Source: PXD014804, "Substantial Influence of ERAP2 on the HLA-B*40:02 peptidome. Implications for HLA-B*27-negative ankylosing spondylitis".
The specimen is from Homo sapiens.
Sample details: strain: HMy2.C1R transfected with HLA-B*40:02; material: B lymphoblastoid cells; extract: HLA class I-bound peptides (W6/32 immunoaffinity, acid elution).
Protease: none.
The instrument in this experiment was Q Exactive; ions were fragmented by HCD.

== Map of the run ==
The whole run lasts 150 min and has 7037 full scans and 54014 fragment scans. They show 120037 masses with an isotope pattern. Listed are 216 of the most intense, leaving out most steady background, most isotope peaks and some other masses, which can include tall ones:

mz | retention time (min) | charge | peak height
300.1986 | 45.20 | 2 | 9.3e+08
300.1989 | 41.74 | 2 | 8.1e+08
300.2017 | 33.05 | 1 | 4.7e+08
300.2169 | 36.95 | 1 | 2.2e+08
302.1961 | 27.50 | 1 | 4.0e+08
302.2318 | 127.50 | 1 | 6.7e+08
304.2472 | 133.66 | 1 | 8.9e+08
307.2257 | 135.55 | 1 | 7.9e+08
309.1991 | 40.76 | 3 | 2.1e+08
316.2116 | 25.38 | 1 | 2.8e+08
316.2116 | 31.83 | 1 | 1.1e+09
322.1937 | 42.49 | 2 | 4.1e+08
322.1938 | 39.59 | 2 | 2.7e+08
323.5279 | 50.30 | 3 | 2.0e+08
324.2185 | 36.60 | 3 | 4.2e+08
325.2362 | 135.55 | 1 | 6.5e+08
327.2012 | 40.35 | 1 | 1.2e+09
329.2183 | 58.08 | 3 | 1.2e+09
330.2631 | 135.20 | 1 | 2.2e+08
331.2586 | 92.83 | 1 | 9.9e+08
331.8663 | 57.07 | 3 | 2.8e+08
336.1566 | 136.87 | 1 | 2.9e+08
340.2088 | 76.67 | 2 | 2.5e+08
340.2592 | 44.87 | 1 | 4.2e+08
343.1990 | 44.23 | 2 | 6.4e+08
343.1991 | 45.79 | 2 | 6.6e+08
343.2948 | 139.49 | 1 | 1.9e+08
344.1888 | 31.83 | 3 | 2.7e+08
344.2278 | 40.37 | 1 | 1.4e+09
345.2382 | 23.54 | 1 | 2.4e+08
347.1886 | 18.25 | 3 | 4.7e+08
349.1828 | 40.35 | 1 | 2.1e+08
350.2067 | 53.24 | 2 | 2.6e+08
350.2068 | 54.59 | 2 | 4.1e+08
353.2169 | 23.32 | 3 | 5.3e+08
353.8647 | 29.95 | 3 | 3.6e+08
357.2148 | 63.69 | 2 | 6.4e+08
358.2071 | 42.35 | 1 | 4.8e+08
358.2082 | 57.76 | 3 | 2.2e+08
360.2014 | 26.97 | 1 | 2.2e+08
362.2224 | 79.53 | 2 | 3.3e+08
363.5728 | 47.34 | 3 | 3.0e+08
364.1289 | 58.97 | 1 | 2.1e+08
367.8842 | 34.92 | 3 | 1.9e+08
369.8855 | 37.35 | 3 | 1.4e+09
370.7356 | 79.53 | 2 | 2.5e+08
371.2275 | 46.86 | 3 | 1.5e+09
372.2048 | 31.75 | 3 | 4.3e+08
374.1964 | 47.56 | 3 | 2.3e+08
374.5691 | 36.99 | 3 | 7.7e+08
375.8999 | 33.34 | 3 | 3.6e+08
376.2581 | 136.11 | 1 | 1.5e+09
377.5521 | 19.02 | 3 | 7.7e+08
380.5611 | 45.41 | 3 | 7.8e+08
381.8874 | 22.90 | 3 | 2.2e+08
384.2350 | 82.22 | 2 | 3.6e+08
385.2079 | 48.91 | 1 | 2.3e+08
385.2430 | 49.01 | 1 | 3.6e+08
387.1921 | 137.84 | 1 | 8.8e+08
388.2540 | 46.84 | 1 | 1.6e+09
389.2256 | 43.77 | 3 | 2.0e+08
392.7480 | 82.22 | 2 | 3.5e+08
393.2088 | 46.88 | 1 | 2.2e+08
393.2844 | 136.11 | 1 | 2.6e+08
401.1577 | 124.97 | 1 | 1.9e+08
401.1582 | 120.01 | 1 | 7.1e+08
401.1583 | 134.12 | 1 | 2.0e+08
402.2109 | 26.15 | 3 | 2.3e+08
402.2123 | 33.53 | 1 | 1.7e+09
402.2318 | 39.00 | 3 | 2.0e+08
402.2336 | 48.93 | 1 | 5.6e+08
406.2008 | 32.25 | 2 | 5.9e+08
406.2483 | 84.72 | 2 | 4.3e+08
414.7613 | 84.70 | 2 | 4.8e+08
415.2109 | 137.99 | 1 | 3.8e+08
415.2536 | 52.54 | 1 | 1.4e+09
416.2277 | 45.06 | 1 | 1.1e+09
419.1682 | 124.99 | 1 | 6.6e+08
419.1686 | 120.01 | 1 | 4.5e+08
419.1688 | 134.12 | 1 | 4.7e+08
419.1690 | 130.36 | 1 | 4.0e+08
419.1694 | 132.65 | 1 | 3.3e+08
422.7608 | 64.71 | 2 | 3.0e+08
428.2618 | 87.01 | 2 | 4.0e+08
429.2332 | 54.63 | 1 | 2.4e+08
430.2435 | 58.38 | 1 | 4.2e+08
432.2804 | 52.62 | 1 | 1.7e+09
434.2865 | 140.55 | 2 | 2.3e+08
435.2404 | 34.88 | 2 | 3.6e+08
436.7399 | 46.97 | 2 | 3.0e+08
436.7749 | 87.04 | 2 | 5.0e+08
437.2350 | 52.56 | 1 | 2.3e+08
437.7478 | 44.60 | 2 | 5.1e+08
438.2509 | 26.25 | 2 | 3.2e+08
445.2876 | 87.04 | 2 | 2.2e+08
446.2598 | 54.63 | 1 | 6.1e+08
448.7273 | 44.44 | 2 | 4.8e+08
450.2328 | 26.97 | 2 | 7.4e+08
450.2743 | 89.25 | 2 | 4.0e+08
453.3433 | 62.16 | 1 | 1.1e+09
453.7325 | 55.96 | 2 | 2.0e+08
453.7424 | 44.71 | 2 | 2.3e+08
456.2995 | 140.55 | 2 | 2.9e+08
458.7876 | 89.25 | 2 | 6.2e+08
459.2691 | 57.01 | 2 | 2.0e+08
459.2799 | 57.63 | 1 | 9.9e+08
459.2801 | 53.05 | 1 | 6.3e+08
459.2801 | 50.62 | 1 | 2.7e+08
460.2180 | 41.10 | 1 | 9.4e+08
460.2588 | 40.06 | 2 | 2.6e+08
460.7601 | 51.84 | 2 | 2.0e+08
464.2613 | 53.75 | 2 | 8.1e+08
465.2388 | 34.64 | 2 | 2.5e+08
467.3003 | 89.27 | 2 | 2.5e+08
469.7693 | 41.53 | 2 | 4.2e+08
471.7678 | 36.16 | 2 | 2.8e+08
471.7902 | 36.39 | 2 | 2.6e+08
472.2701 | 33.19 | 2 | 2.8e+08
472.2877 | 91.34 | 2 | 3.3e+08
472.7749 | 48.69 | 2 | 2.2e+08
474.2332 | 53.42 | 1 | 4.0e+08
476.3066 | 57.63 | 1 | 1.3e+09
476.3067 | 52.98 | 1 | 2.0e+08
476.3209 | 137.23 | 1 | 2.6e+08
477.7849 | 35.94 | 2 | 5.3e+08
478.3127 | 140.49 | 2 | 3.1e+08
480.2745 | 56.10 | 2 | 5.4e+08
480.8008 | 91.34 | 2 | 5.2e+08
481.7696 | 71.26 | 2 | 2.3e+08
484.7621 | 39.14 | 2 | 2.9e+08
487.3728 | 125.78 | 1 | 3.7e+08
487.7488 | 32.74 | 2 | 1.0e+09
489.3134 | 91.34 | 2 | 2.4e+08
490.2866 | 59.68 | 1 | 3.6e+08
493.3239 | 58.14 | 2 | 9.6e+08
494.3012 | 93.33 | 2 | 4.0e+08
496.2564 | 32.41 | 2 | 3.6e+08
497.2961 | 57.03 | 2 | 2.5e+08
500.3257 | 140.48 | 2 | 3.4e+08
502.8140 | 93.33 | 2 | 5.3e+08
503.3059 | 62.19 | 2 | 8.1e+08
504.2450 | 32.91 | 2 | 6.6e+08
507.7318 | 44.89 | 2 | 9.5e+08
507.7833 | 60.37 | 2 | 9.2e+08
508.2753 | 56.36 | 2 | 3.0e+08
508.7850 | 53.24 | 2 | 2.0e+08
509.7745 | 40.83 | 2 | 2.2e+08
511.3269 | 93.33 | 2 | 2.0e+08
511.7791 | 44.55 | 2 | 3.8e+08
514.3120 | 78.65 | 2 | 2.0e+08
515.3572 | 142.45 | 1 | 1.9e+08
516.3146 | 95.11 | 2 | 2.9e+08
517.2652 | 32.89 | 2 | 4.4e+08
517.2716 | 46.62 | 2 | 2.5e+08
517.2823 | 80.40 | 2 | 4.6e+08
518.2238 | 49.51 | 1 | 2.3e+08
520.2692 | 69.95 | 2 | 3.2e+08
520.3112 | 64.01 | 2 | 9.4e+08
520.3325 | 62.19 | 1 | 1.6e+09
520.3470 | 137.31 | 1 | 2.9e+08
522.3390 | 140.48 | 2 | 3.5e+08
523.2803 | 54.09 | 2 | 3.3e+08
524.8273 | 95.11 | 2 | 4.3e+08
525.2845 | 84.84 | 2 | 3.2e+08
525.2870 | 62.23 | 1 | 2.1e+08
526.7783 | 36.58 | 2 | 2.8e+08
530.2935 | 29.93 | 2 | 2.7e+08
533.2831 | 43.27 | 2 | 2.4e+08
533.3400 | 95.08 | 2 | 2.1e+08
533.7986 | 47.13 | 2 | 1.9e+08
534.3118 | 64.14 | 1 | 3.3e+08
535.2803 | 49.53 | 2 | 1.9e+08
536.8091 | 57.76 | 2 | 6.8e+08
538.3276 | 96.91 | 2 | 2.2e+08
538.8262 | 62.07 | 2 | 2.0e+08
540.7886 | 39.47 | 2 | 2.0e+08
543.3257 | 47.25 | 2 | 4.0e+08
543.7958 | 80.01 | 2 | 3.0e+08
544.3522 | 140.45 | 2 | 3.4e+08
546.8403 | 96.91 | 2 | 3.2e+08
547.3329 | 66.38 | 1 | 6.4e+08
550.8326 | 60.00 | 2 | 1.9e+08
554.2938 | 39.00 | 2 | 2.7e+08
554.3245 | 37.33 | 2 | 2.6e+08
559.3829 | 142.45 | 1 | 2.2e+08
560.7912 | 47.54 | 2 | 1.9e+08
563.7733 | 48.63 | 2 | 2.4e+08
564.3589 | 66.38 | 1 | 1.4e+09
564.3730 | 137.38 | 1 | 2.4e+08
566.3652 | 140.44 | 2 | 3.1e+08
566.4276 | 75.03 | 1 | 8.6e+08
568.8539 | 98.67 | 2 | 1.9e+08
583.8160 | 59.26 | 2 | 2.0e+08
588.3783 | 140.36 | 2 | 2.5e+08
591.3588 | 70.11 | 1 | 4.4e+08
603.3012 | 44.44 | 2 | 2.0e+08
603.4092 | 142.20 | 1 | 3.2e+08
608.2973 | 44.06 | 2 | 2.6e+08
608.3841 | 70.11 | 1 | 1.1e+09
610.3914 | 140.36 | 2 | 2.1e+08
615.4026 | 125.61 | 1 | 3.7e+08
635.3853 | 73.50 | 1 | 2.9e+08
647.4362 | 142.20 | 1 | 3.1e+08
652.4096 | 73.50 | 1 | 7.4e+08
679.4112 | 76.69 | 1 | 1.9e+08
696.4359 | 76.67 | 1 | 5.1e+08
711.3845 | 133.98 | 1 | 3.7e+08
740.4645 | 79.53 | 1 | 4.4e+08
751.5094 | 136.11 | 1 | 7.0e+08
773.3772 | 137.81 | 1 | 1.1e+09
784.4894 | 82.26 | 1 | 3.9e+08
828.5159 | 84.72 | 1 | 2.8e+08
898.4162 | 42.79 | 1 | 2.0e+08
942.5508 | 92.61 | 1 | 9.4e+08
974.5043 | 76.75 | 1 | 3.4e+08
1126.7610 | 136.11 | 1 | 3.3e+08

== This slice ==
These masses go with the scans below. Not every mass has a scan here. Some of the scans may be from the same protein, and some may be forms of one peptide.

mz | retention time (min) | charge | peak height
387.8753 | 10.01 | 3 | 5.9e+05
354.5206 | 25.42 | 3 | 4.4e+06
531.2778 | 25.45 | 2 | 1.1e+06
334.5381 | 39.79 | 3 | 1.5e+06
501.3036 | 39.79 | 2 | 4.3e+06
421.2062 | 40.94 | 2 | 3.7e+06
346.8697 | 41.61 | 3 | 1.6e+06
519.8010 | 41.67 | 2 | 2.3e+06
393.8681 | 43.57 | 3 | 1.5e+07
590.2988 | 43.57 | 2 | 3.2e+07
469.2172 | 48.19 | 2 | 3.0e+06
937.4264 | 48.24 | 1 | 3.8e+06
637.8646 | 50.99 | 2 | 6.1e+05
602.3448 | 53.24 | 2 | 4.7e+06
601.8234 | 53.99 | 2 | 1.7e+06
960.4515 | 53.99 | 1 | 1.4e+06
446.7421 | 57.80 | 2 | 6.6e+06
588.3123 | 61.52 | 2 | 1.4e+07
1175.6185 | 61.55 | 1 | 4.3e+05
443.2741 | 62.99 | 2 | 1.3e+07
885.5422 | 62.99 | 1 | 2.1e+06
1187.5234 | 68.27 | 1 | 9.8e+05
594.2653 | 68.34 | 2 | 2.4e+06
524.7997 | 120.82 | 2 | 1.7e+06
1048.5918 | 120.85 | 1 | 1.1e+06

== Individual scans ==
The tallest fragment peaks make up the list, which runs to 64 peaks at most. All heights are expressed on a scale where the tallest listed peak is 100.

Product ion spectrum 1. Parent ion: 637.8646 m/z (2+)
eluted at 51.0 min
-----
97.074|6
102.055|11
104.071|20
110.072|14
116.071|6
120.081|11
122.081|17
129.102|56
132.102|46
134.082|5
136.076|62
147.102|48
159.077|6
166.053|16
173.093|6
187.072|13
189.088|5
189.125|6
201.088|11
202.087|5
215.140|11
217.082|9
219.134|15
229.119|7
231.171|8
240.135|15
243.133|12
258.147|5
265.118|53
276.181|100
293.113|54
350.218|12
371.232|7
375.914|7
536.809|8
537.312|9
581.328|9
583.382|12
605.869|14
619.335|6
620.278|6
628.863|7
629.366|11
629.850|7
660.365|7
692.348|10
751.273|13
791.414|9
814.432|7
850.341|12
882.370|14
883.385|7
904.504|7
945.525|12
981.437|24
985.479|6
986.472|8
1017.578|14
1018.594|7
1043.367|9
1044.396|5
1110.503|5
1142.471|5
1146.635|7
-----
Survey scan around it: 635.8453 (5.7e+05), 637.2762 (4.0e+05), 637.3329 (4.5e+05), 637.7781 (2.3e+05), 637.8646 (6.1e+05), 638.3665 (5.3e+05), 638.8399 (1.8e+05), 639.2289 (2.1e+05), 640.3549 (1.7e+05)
Matched peaks:
y1 +L: 132.102
y2 +S: 219.134
y6: 692.348
y7 +V: 791.414
y8 +L: 904.504
y9 +L: 1017.578
y10 +E: 1146.635
b2 +KE: 258.147
b3 +L: 371.232
b5 +LV: 583.382
b2-18: 240.135
prec-18(2+): 628.863
imm E: 102.055
First choice: KELLVKESESL
Match probability: 0.99
Source protein: Centromere protein F (CENPF, P49454)

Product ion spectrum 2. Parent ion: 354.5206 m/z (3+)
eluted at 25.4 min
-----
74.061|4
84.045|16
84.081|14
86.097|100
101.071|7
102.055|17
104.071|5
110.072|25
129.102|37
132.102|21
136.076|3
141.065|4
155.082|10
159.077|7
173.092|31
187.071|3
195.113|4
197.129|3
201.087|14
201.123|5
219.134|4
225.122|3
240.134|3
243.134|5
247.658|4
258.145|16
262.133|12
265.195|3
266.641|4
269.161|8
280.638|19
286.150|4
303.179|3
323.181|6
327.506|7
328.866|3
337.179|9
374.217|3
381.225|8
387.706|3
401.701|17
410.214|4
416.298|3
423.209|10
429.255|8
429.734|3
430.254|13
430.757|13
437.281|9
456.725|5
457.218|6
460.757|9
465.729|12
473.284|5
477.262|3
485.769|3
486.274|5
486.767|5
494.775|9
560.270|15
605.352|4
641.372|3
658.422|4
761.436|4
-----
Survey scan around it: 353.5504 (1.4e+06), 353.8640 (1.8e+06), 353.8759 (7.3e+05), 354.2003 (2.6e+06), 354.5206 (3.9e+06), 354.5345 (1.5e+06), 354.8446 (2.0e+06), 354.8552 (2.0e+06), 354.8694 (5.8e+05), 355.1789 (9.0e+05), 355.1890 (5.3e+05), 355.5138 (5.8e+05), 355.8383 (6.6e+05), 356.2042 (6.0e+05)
Matched peaks:
y1 +L: 132.102
b2 +RE: 286.150
b3 +H: 423.209
b4 +H: 560.270
b4(2+): 280.638
b5(2+) +I: 337.179
b6(2+) +E: 401.701
b7(2+) +Q: 465.729
y2-17: 243.134
b7-18(2+): 456.725
b7-17(2+): 457.218
imm E-18: 84.045
imm L/I: 86.097
imm Q: 101.071
imm E: 102.055
imm H: 110.072
First choice: REHHIEQL
Match probability: 0.95
Source protein: Centromere protein F (CENPF, P49454)

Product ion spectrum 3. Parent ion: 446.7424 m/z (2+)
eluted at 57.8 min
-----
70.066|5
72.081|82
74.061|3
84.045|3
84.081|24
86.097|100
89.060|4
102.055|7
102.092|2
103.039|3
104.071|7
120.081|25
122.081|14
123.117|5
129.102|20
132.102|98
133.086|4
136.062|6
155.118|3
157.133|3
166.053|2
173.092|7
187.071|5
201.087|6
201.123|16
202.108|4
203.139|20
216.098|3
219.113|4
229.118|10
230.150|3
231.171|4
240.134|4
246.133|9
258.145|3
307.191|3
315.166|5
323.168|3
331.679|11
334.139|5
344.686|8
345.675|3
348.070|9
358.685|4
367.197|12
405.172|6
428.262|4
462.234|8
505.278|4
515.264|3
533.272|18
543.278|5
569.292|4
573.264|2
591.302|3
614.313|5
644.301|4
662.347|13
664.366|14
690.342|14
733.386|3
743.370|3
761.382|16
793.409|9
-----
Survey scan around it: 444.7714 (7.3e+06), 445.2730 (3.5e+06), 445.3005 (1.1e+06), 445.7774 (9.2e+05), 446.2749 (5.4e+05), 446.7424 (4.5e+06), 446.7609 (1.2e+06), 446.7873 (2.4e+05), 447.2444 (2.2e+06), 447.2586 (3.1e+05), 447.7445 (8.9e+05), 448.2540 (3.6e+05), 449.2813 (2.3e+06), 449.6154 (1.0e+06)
Matched peaks:
y1 +L: 132.102
y2 +A: 203.139
y6: 664.366
y7 +E: 793.409
b2 +VE: 229.118
b5 +KGE: 543.278
b6 +F: 690.342
b6(2+): 345.675
b7 +A: 761.382
b7-18: 743.370
a2: 201.123
a6: 662.347
a7: 733.386
internal-GE: 187.071
internal-FA: 219.113
internal-EK-28: 230.150
internal-EK-18: 240.134
internal-EK: 258.145
internal-EKG: 315.166
internal-GEF: 334.139
internal-KGEF: 462.234
imm V: 72.081
imm E-18: 84.045
imm K-17: 84.081
imm L/I: 86.097
imm E: 102.055
imm F: 120.081
First choice: VEKGEFAL
Match probability: 0.95
Source protein: Centromere protein F (CENPF, P49454)

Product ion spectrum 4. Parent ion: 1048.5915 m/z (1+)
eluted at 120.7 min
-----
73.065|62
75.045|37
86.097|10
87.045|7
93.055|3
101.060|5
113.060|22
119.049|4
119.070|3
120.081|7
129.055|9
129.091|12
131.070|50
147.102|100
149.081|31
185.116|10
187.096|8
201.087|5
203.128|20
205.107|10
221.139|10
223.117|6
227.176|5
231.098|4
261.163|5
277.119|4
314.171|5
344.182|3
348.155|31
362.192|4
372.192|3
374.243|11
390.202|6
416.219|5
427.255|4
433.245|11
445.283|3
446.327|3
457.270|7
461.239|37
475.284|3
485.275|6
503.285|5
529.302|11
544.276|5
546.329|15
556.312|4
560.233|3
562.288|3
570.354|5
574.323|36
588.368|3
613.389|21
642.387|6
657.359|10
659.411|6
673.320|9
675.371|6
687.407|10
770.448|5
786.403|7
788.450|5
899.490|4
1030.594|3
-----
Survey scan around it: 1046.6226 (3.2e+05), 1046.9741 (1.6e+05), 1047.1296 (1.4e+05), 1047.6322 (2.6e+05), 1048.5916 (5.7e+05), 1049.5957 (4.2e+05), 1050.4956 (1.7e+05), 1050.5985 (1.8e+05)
Matched peaks:
y3 +TEL: 362.192
b2 +AE: 201.087
b3 +F: 348.155
b4 +L: 461.239
b5 +L: 574.323
b6 +L: 687.407
b7 +T: 788.450
y3-18: 344.182
y4-18: 457.270
y5-18: 570.354
b5-18: 556.312
b7-18: 770.448
b8-18: 899.490
a4: 433.245
a5: 546.329
a6: 659.411
internal-EFL-18: 372.192
internal-FLL: 374.243
internal-EFL: 390.202
internal-EFLL: 503.285
imm L/I: 86.097
imm F: 120.081
First choice: AEFLLLTEL
Match probability: 0.99
Source protein: Cyclin-G-associated kinase (GAK, O14976)

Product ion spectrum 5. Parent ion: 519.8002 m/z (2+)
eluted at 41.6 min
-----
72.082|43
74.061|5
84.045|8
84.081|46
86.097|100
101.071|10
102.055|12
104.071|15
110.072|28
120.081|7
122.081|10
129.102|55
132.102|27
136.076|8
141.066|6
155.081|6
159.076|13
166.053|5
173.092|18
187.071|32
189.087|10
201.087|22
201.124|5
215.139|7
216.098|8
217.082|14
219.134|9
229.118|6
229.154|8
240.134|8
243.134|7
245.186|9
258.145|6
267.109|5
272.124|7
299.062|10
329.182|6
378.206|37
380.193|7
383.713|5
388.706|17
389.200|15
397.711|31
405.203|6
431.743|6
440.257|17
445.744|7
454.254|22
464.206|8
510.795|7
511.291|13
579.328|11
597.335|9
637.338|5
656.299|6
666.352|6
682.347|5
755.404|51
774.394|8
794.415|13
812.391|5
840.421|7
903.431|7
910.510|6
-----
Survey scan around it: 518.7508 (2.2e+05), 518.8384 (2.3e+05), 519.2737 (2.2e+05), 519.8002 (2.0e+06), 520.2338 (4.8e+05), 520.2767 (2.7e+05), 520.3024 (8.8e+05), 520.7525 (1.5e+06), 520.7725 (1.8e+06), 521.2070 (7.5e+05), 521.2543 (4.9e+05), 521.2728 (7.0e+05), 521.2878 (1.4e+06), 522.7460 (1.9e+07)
Matched peaks:
y1 +L: 132.102
y2 +L: 245.186
y5 +HSQ: 597.335
b2 +KE: 258.145
b3 +A: 329.182
b5 +IH: 579.328
b6 +S: 666.352
b7 +Q: 794.415
b7(2+): 397.711
b8(2+) +L: 454.254
b2-18: 240.134
b7-18(2+): 388.706
b7-17(2+): 389.200
b8-17(2+): 445.744
prec-18(2+): 510.795
prec-17(2+): 511.291
imm E-18: 84.045
imm K-17: 84.081
imm L/I: 86.097
imm Q: 101.071
imm E: 102.055
imm H: 110.072
First choice: KEAIHSQLL
Match probability: 0.99
Source protein: Prefoldin subunit 1 (PFDN1, O60925)

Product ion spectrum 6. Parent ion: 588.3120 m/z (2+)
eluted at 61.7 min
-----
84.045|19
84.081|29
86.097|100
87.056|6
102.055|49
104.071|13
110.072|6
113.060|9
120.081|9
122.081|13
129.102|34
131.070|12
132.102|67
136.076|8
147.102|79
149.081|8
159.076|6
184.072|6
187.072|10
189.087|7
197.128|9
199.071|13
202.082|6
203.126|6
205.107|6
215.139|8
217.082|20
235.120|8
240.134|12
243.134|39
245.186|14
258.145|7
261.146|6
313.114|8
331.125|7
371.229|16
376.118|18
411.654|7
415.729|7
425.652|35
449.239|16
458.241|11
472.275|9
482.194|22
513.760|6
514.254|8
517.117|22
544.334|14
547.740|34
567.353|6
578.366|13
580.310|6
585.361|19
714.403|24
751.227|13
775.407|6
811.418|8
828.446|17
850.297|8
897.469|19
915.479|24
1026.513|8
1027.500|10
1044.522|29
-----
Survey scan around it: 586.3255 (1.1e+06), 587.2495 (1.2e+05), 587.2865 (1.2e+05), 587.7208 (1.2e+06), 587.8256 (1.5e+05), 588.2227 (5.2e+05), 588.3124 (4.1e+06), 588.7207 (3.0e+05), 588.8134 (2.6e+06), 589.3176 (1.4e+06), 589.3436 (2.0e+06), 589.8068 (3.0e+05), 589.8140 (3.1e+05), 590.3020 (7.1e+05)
Matched peaks:
y1 +L: 132.102
y2 +E: 261.146
b2 +KE: 258.145
b3 +L: 371.229
b4 +T: 472.275
b5 +L: 585.361
b6 +E: 714.403
b7 +N: 828.446
b8 +S: 915.479
b8(2+): 458.241
b9 +E: 1044.522
y2-18: 243.134
b2-18: 240.134
b5-18: 567.353
b7-17: 811.418
b8-18: 897.469
b8-18(2+): 449.239
b9-18: 1026.513
b9-17: 1027.500
b9-18(2+): 513.760
b9-17(2+): 514.254
internal-NS-18: 184.072
internal-SE-28: 189.087
internal-LT-18: 197.128
internal-SE-18: 199.071
internal-NS: 202.082
internal-LT: 215.139
internal-SE: 217.082
internal-ENS-18: 313.114
internal-ENS: 331.125
imm E-18: 84.045
imm K-17: 84.081
imm L/I: 86.097
imm N: 87.056
imm E: 102.055
First choice: KELTLENSEL
Match probability: 0.99
Source protein: Centromere protein F (CENPF, P49454)

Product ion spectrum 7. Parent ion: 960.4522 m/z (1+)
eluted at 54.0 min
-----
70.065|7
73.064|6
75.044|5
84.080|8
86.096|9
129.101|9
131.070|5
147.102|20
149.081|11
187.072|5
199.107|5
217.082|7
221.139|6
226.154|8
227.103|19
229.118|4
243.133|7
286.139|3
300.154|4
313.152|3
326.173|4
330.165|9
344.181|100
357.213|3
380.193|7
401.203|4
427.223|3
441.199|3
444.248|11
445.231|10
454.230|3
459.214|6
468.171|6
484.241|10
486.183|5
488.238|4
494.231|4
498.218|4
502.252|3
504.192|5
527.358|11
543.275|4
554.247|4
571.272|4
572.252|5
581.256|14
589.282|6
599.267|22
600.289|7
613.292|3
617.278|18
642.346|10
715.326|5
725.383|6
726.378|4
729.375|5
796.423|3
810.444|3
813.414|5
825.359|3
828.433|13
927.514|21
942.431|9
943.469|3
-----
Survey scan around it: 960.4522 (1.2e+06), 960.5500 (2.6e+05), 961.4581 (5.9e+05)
Matched peaks:
y3 +PEV: 344.181
y4 +T: 445.231
y5 +G: 502.252
b2 +SE: 217.082
b3 +L: 330.165
b4 +E: 459.214
b6 +GT: 617.278
y2-18: 229.118
y3-18: 326.173
y4-18: 427.223
y5-18: 484.241
b4-18: 441.199
b5-18: 498.218
b6-18: 599.267
b8-18: 825.359
a6: 589.282
prec-18: 942.431
internal-EG: 187.072
internal-TP: 199.107
internal-PE: 227.103
internal-EL: 243.133
internal-LEG: 300.154
internal-LEGT: 401.203
imm P: 70.065
imm L/I: 86.096
First choice: SELEGTPEV
Match probability: 0.99
Source protein: Ribonuclease P protein subunit p40 (RPP40, O75818)

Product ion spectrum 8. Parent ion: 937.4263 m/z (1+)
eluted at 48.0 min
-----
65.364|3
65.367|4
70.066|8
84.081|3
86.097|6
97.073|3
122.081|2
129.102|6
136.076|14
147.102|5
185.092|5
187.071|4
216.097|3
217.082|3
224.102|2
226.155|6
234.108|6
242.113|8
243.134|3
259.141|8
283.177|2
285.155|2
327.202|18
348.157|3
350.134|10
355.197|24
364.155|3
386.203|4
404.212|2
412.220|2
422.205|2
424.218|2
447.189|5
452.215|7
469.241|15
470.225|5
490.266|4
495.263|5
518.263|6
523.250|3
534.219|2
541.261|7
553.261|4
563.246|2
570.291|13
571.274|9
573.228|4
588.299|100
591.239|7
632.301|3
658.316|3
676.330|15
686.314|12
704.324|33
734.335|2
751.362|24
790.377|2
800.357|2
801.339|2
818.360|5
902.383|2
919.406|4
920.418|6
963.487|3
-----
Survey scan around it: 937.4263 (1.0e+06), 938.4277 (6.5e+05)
Matched peaks:
y2 +NT: 234.108
y4 +GI: 404.212
y6 +PS: 588.299
y7 +Y: 751.362
b2 +GE: 187.071
b3 +Y: 350.134
b4 +P: 447.189
b5 +S: 534.219
b6 +G: 591.239
b7 +I: 704.324
b8 +N: 818.360
y2-18: 216.097
y4-18: 386.203
y6-18: 570.291
y6-17: 571.274
y7-17: 734.335
b6-18: 573.228
b7-18: 686.314
b8-18: 800.357
b8-17: 801.339
a6: 563.246
a7: 676.330
a8: 790.377
prec-18: 919.406
internal-PS: 185.092
internal-PSG-18: 224.102
internal-PSG: 242.113
internal-GIN: 285.155
internal-YPS: 348.157
internal-PSGI: 355.197
internal-PSGIN: 469.241
imm P: 70.066
imm L/I: 86.097
imm Y: 136.076
First choice: GEYPSGINT
Match probability: 0.99
Source protein: CCR4-NOT transcription complex subunit 8 (CNOT8, Q9UFF9)

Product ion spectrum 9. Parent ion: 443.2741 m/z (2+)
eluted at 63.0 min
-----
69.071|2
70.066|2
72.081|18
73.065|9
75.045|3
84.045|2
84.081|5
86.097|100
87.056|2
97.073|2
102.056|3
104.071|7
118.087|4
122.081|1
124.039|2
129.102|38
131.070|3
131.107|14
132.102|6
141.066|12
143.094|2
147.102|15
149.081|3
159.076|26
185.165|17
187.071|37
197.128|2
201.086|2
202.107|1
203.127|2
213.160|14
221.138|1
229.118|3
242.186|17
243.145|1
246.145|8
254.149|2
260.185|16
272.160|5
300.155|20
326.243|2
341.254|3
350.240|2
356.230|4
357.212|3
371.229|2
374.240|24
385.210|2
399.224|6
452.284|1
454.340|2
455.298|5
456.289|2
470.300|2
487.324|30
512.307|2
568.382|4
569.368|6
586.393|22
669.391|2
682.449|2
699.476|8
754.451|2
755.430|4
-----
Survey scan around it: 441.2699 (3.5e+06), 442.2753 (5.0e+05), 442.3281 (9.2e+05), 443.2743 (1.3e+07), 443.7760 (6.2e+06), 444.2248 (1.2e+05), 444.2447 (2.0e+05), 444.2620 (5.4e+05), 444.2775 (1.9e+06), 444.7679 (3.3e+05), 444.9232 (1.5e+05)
Matched peaks:
y1 +L: 132.102
y2 +N: 246.145
y3 +K: 374.240
y4 +I: 487.324
y5 +V: 586.393
y6 +I: 699.476
y6(2+): 350.240
b2 +GE: 187.071
b3 +I: 300.155
b4 +V: 399.224
b5 +I: 512.307
b7 +KN: 754.451
y2-17: 229.118
y3-18: 356.230
y3-17: 357.212
y4-17: 470.300
y5-17: 569.368
y6-17: 682.449
a2: 159.076
a3: 272.160
a4: 371.229
internal-IV-28: 185.165
internal-IV: 213.160
internal-IK: 242.186
internal-KN: 243.145
internal-IVI: 326.243
internal-VIK: 341.254
internal-IVIK: 454.340
internal-VIKN: 455.298
imm V: 72.081
imm E-18: 84.045
imm K-17: 84.081
imm L/I: 86.097
imm N: 87.056
imm E: 102.056
First choice: GEIVIKNL
Match probability: 0.99
Source protein: Oxysterol-binding protein-related protein 3 (OSBPL3, Q9H4L5)

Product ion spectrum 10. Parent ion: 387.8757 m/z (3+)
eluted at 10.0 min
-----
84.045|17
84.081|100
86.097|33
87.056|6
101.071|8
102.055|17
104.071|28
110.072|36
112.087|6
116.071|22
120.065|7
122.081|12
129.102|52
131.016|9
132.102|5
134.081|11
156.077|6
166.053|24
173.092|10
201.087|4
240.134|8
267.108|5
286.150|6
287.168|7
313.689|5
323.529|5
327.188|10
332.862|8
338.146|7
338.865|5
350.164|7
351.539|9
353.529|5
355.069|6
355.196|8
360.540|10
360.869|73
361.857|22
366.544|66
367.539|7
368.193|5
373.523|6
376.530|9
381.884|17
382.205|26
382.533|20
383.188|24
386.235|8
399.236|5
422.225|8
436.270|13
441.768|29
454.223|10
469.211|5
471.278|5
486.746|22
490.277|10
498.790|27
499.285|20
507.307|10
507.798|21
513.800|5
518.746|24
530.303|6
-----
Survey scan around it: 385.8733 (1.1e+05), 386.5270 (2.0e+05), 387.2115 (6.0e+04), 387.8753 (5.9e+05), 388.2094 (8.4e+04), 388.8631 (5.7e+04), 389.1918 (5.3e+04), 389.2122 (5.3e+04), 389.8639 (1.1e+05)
Matched peaks:
y1 +M(+15.99): 166.053
y6(2+): 382.205
b2 +RE: 286.150
b3 +L: 399.236
b5(2+) +AR: 313.689
b7(2+) +QK: 441.768
b8(2+) +N: 498.790
b8-17(2+): 490.277
prec-64(3+): 366.544
imm E-18: 84.045
imm K-17: 84.081
imm L/I: 86.097
imm N: 87.056
imm Q: 101.071
imm E: 102.055
imm R-17: 112.087
First choice: RELARQKNM(+15.99)
Match probability: 0.98
Source protein: Small EDRK-rich factor 1 (SERF1A, O75920) (or a close relative)

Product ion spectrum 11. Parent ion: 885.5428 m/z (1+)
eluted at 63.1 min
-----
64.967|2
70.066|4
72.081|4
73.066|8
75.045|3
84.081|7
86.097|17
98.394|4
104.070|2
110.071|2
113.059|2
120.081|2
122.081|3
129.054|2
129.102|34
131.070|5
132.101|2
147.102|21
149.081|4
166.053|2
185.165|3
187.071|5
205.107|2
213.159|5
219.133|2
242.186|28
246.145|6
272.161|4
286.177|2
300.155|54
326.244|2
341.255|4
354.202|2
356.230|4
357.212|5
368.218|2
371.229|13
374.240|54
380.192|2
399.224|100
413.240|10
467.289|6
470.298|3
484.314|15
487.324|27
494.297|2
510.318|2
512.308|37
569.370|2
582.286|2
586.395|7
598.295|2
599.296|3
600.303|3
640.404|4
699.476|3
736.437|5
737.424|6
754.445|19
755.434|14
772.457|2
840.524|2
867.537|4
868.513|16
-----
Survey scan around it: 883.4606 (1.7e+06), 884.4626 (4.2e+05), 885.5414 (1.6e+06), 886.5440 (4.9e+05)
The same neutral mass as scan 9, in a different charge state and at about the same time. Shared peaks include that scan's b5, b7, y1, y2, y3, y4, y5 and y6.
Matched peaks:
y1 +L: 132.101
y2 +N: 246.145
y3 +K: 374.240
y4 +I: 487.324
y5 +V: 586.395
y6 +I: 699.476
b2 +GE: 187.071
b3 +I: 300.155
b4 +V: 399.224
b5 +I: 512.308
b6 +K: 640.404
b7 +N: 754.445
y3-18: 356.230
y4-17: 470.298
y5-17: 569.370
b5-18: 494.297
b7-18: 736.437
b7-17: 737.424
a3: 272.161
a4: 371.229
a5: 484.314
prec-18: 867.537
prec-17: 868.513
internal-IV-28: 185.165
internal-IV: 213.159
internal-IK: 242.186
internal-IVI: 326.244
internal-VIK: 341.255
imm V: 72.081
imm K-17: 84.081
imm L/I: 86.097
First choice: GEIVIKNL
Match probability: 0.99
Source protein: Oxysterol-binding protein-related protein 3 (OSBPL3, Q9H4L5)

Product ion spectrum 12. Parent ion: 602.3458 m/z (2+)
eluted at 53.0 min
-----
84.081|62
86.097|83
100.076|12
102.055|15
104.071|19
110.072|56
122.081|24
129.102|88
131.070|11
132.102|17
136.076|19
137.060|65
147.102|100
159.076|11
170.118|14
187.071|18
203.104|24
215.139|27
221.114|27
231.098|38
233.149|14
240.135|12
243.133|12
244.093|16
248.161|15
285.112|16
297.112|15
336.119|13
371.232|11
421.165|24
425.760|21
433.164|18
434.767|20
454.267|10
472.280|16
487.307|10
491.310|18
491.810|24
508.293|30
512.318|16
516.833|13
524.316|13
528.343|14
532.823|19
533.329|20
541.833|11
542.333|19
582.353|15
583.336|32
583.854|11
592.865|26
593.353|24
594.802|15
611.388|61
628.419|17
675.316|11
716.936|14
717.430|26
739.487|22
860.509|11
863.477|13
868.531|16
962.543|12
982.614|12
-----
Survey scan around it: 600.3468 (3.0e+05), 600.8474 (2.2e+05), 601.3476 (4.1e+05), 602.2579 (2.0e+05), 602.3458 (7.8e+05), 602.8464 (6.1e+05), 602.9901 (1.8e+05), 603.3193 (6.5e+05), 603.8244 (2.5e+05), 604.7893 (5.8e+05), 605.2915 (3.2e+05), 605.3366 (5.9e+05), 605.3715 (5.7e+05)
Matched peaks:
y1 +L: 132.102
y2 +T: 233.149
y7: 860.509
y8(2+) +I: 487.307
b2 +TE: 231.098
b4 +IK: 472.280
y2-18: 215.139
b4-18: 454.267
a2: 203.104
imm K-17: 84.081
imm L/I: 86.097
imm E: 102.055
First choice: TEIKELKETL
Match probability: 0.98
Source protein: Centromere protein F (CENPF, P49454)

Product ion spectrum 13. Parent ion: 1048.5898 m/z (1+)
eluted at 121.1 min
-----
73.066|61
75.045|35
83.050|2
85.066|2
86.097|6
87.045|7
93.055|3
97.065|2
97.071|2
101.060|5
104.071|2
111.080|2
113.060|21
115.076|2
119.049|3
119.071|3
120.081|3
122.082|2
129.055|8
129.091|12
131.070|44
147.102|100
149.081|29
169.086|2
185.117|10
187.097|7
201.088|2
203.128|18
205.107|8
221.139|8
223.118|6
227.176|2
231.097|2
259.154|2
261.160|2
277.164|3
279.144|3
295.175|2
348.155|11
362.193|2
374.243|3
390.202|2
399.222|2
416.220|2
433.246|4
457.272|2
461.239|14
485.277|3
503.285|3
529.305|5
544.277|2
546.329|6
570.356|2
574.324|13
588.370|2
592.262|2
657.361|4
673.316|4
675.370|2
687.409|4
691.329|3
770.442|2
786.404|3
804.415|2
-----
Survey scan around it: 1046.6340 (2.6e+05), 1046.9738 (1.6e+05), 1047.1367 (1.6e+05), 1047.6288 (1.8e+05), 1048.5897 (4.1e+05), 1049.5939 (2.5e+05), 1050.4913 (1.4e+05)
Same precursor as scan 4 and at about the same time. Shared peaks include scan 4's b2, b3, b4, b5, b6 and y3.
Matched peaks:
y3 +TEL: 362.193
b2 +AE: 201.088
b3 +F: 348.155
b4 +L: 461.239
b5 +L: 574.324
b6 +L: 687.409
y4-18: 457.272
y5-18: 570.356
b7-18: 770.442
a4: 433.246
a5: 546.329
imm L/I: 86.097
imm F: 120.081
First choice: AEFLLLTEL
Match probability: 0.90
Source protein: Cyclin-G-associated kinase (GAK, O14976)

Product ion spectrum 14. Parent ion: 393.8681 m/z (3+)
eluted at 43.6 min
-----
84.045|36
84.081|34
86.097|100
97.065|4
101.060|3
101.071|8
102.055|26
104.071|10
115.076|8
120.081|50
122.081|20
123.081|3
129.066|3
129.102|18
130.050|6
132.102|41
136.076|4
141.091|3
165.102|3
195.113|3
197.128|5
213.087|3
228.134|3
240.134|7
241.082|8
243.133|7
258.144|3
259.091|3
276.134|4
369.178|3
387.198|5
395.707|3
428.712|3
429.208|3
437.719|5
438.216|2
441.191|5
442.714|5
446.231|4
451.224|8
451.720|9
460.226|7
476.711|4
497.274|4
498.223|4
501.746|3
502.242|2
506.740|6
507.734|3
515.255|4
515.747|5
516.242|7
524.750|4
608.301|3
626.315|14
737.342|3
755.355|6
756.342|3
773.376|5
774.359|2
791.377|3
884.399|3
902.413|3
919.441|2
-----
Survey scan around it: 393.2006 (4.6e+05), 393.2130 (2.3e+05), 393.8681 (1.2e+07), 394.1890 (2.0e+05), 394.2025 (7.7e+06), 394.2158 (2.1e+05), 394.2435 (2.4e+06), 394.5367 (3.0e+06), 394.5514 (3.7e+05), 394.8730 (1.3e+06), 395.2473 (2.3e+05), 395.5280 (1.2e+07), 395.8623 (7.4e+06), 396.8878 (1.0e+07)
Matched peaks:
y1 +L: 132.102
b2 +KE: 258.144
b6(2+): 395.707
b7 +E: 919.441
b7(2+): 460.226
b8(2+) +E: 524.750
y2-18: 243.133
b2-18: 240.134
b4-18: 497.274
b6-17: 773.376
b6-17(2+): 387.198
b7-17: 902.413
b7-18(2+): 451.224
b7-17(2+): 451.720
b8-18(2+): 515.747
b8-17(2+): 516.242
internal-EE-18: 241.082
internal-EE: 259.091
internal-FQ: 276.134
imm E-18: 84.045
imm K-17: 84.081
imm L/I: 86.097
imm Q: 101.071
imm E: 102.055
imm F: 120.081
First choice: KEKEFQEEL
Match probability: 0.99
Source protein: Centromere protein F (CENPF, P49454)

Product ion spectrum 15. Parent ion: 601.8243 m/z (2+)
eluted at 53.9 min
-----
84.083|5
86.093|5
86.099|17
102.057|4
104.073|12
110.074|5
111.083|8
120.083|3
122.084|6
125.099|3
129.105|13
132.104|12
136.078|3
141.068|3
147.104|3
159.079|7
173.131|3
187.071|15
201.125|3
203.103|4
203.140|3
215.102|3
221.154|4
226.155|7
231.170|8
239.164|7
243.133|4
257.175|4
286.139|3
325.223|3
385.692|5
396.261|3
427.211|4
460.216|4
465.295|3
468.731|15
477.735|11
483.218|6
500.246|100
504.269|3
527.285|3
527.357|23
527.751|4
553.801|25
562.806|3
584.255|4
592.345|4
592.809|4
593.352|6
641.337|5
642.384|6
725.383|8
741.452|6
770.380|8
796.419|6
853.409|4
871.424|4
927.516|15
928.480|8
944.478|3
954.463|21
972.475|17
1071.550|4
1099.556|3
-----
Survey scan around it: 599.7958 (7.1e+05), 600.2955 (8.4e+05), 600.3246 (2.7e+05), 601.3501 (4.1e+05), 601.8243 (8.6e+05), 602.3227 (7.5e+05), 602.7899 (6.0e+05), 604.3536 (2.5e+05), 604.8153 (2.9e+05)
Matched peaks:
y1 +L: 132.104
y2 +V: 231.170
b5: 641.337
b6 +E: 770.380
b6(2+): 385.692
b7 +T: 871.424
b8 +T: 972.475
b9 +V: 1071.550
b7-18: 853.409
b7-18(2+): 427.211
b8-18: 954.463
b8-18(2+): 477.735
a8: 944.478
prec-18(2+): 592.809
imm L/I: 86.099
First choice: REQLNETTVL
Match probability: 0.99
Source protein: Cadherin-like and PC-esterase domain-containing protein 1 (CPED1, A4D0V7)

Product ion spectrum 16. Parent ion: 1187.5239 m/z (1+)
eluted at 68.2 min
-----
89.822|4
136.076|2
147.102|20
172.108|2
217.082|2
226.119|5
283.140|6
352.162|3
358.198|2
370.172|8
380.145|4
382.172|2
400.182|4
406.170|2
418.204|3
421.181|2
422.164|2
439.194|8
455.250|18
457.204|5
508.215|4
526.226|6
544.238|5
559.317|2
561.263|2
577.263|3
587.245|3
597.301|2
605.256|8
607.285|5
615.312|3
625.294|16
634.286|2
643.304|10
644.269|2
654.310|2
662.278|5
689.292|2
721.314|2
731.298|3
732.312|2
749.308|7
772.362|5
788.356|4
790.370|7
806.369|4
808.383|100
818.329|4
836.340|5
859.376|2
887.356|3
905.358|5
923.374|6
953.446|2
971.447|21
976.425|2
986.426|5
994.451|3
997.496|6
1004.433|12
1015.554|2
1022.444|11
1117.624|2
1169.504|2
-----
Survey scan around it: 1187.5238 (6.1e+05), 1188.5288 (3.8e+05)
Matched peaks:
y7: 654.310
y9 +PG: 808.383
y10 +Y: 971.447
b2 +SE: 217.082
b3 +Y: 380.145
b6 +PGA: 605.256
b7 +G: 662.278
b8 +S: 749.308
b9 +S: 836.340
b10 +S: 923.374
b11 +V: 1022.444
y9-18: 790.370
b6-18: 587.245
b7-18: 644.269
b8-18: 731.298
b9-18: 818.329
b10-18: 905.358
b11-18: 1004.433
a6: 577.263
a7: 634.286
a8: 721.314
a11: 994.451
prec-18: 1169.504
internal-PGA: 226.119
internal-PGAG: 283.140
internal-PGAGS: 370.172
internal-PGAGSS: 457.204
imm Y: 136.076
First choice: SEYPGAGSSSVF
Match probability: 0.99
Source protein: Phospholipase A and acyltransferase 4 (PLAAT4, Q9UL19)

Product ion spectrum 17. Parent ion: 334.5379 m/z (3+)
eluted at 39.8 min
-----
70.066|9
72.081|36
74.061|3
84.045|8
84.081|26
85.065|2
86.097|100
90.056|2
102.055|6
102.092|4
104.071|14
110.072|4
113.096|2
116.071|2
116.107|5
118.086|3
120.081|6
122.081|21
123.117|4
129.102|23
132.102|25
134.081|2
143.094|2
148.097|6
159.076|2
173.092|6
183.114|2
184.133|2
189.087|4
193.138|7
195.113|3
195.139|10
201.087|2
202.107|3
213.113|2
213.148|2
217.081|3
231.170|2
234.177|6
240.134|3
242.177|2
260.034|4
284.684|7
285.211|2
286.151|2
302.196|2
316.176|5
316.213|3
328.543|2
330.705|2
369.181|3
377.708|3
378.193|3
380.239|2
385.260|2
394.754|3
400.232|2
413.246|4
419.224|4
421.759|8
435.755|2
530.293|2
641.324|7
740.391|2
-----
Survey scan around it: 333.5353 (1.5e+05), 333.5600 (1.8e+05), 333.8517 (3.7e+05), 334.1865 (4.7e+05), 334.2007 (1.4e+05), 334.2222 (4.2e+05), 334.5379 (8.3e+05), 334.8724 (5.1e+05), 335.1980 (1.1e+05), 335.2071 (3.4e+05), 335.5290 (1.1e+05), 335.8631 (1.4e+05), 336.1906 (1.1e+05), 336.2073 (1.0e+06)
Matched peaks:
y1 +L: 132.102
y2 +V: 231.170
b3(2+) +KES: 173.092
b5 +GK: 530.293
b8(2+) +LQV: 435.755
b2-18: 240.134
b7-17(2+): 377.708
imm V: 72.081
imm E-18: 84.045
imm K-17: 84.081
imm L/I: 86.097
imm E: 102.055
First choice: KESGKLQVL
Match probability: 0.98
Source protein: DNA repair and recombination protein RAD54B (RAD54B, Q9Y620)

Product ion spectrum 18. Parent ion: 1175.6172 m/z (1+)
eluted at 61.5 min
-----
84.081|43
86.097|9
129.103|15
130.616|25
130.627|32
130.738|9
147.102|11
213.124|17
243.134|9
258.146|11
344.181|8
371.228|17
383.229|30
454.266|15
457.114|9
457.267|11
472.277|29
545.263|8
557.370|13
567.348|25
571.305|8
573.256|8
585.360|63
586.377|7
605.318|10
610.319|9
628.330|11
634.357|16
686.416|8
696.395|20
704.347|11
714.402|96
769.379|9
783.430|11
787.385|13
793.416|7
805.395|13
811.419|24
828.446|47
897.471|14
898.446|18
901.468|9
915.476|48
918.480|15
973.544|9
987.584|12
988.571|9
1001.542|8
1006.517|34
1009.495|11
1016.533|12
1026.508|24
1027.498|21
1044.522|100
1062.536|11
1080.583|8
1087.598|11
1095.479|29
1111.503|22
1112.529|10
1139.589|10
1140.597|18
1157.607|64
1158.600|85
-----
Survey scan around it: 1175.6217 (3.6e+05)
The same neutral mass as scan 6, in a different charge state and at about the same time. Recurring here: scan 6's b2, b3, b4, b5, b6, b7, b8 and b9.
Matched peaks:
y6: 704.347
y7 +T: 805.395
y8 +L: 918.480
b2 +KE: 258.146
b3 +L: 371.228
b4 +T: 472.277
b5 +L: 585.360
b6 +E: 714.402
b7 +N: 828.446
b8 +S: 915.476
b9 +E: 1044.522
y2-18: 243.134
y5-18: 573.256
y7-18: 787.385
b5-18: 567.348
b6-18: 696.395
b7-17: 811.419
b8-18: 897.471
b8-17: 898.446
b9-18: 1026.508
b9-17: 1027.498
a5: 557.370
a9: 1016.533
prec-18: 1157.607
prec-17: 1158.600
internal-ELT: 344.181
internal-ELTL: 457.267
imm K-17: 84.081
imm L/I: 86.097
First choice: KELTLENSEL
Match probability: 0.99
Source protein: Centromere protein F (CENPF, P49454)

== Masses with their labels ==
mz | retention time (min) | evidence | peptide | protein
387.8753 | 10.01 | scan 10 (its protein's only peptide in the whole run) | RELARQKNM(+15.99) | SERF1A (or a close relative) (rests on one peptide)
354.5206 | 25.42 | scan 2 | REHHIEQL | CENPF
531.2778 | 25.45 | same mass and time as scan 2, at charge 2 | REHHIEQL | CENPF
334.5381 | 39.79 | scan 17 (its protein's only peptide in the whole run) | KESGKLQVL | RAD54B (rests on one peptide)
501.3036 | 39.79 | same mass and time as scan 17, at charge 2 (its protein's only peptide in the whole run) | KESGKLQVL | RAD54B (rests on one peptide)
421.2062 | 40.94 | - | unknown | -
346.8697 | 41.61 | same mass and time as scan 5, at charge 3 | KEAIHSQLL | PFDN1
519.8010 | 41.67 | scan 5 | KEAIHSQLL | PFDN1
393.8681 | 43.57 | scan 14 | KEKEFQEEL | CENPF
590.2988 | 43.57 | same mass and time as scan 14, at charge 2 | KEKEFQEEL | CENPF
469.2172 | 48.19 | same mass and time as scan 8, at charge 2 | GEYPSGINT | CNOT8
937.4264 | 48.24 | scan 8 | GEYPSGINT | CNOT8
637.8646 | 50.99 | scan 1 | KELLVKESESL | CENPF
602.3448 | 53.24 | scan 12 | TEIKELKETL | CENPF
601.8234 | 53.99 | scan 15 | REQLNETTVL | CPED1
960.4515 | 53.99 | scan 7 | SELEGTPEV | RPP40
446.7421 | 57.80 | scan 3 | VEKGEFAL | CENPF
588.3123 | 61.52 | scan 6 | KELTLENSEL | CENPF
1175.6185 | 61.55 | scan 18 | KELTLENSEL | CENPF
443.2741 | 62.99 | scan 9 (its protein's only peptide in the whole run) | GEIVIKNL | OSBPL3 (rests on one peptide)
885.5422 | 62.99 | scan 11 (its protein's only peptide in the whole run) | GEIVIKNL | OSBPL3 (rests on one peptide)
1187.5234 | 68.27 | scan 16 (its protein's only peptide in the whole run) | SEYPGAGSSSVF | PLAAT4 (rests on one peptide)
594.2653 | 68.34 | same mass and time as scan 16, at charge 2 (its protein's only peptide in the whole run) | SEYPGAGSSSVF | PLAAT4 (rests on one peptide)
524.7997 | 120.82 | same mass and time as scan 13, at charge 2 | AEFLLLTEL | GAK
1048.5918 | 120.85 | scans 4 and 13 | AEFLLLTEL | GAK

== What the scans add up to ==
- Scans 1, 2, 3, 6, 12, 14 and 18: 6 peptides of Centromere protein F (CENPF, P49454). These scans cover residues 392-400, 577-584, 2065-2075, 2098-2105, 2665-2674 and 2841-2850 of its 3114 residues.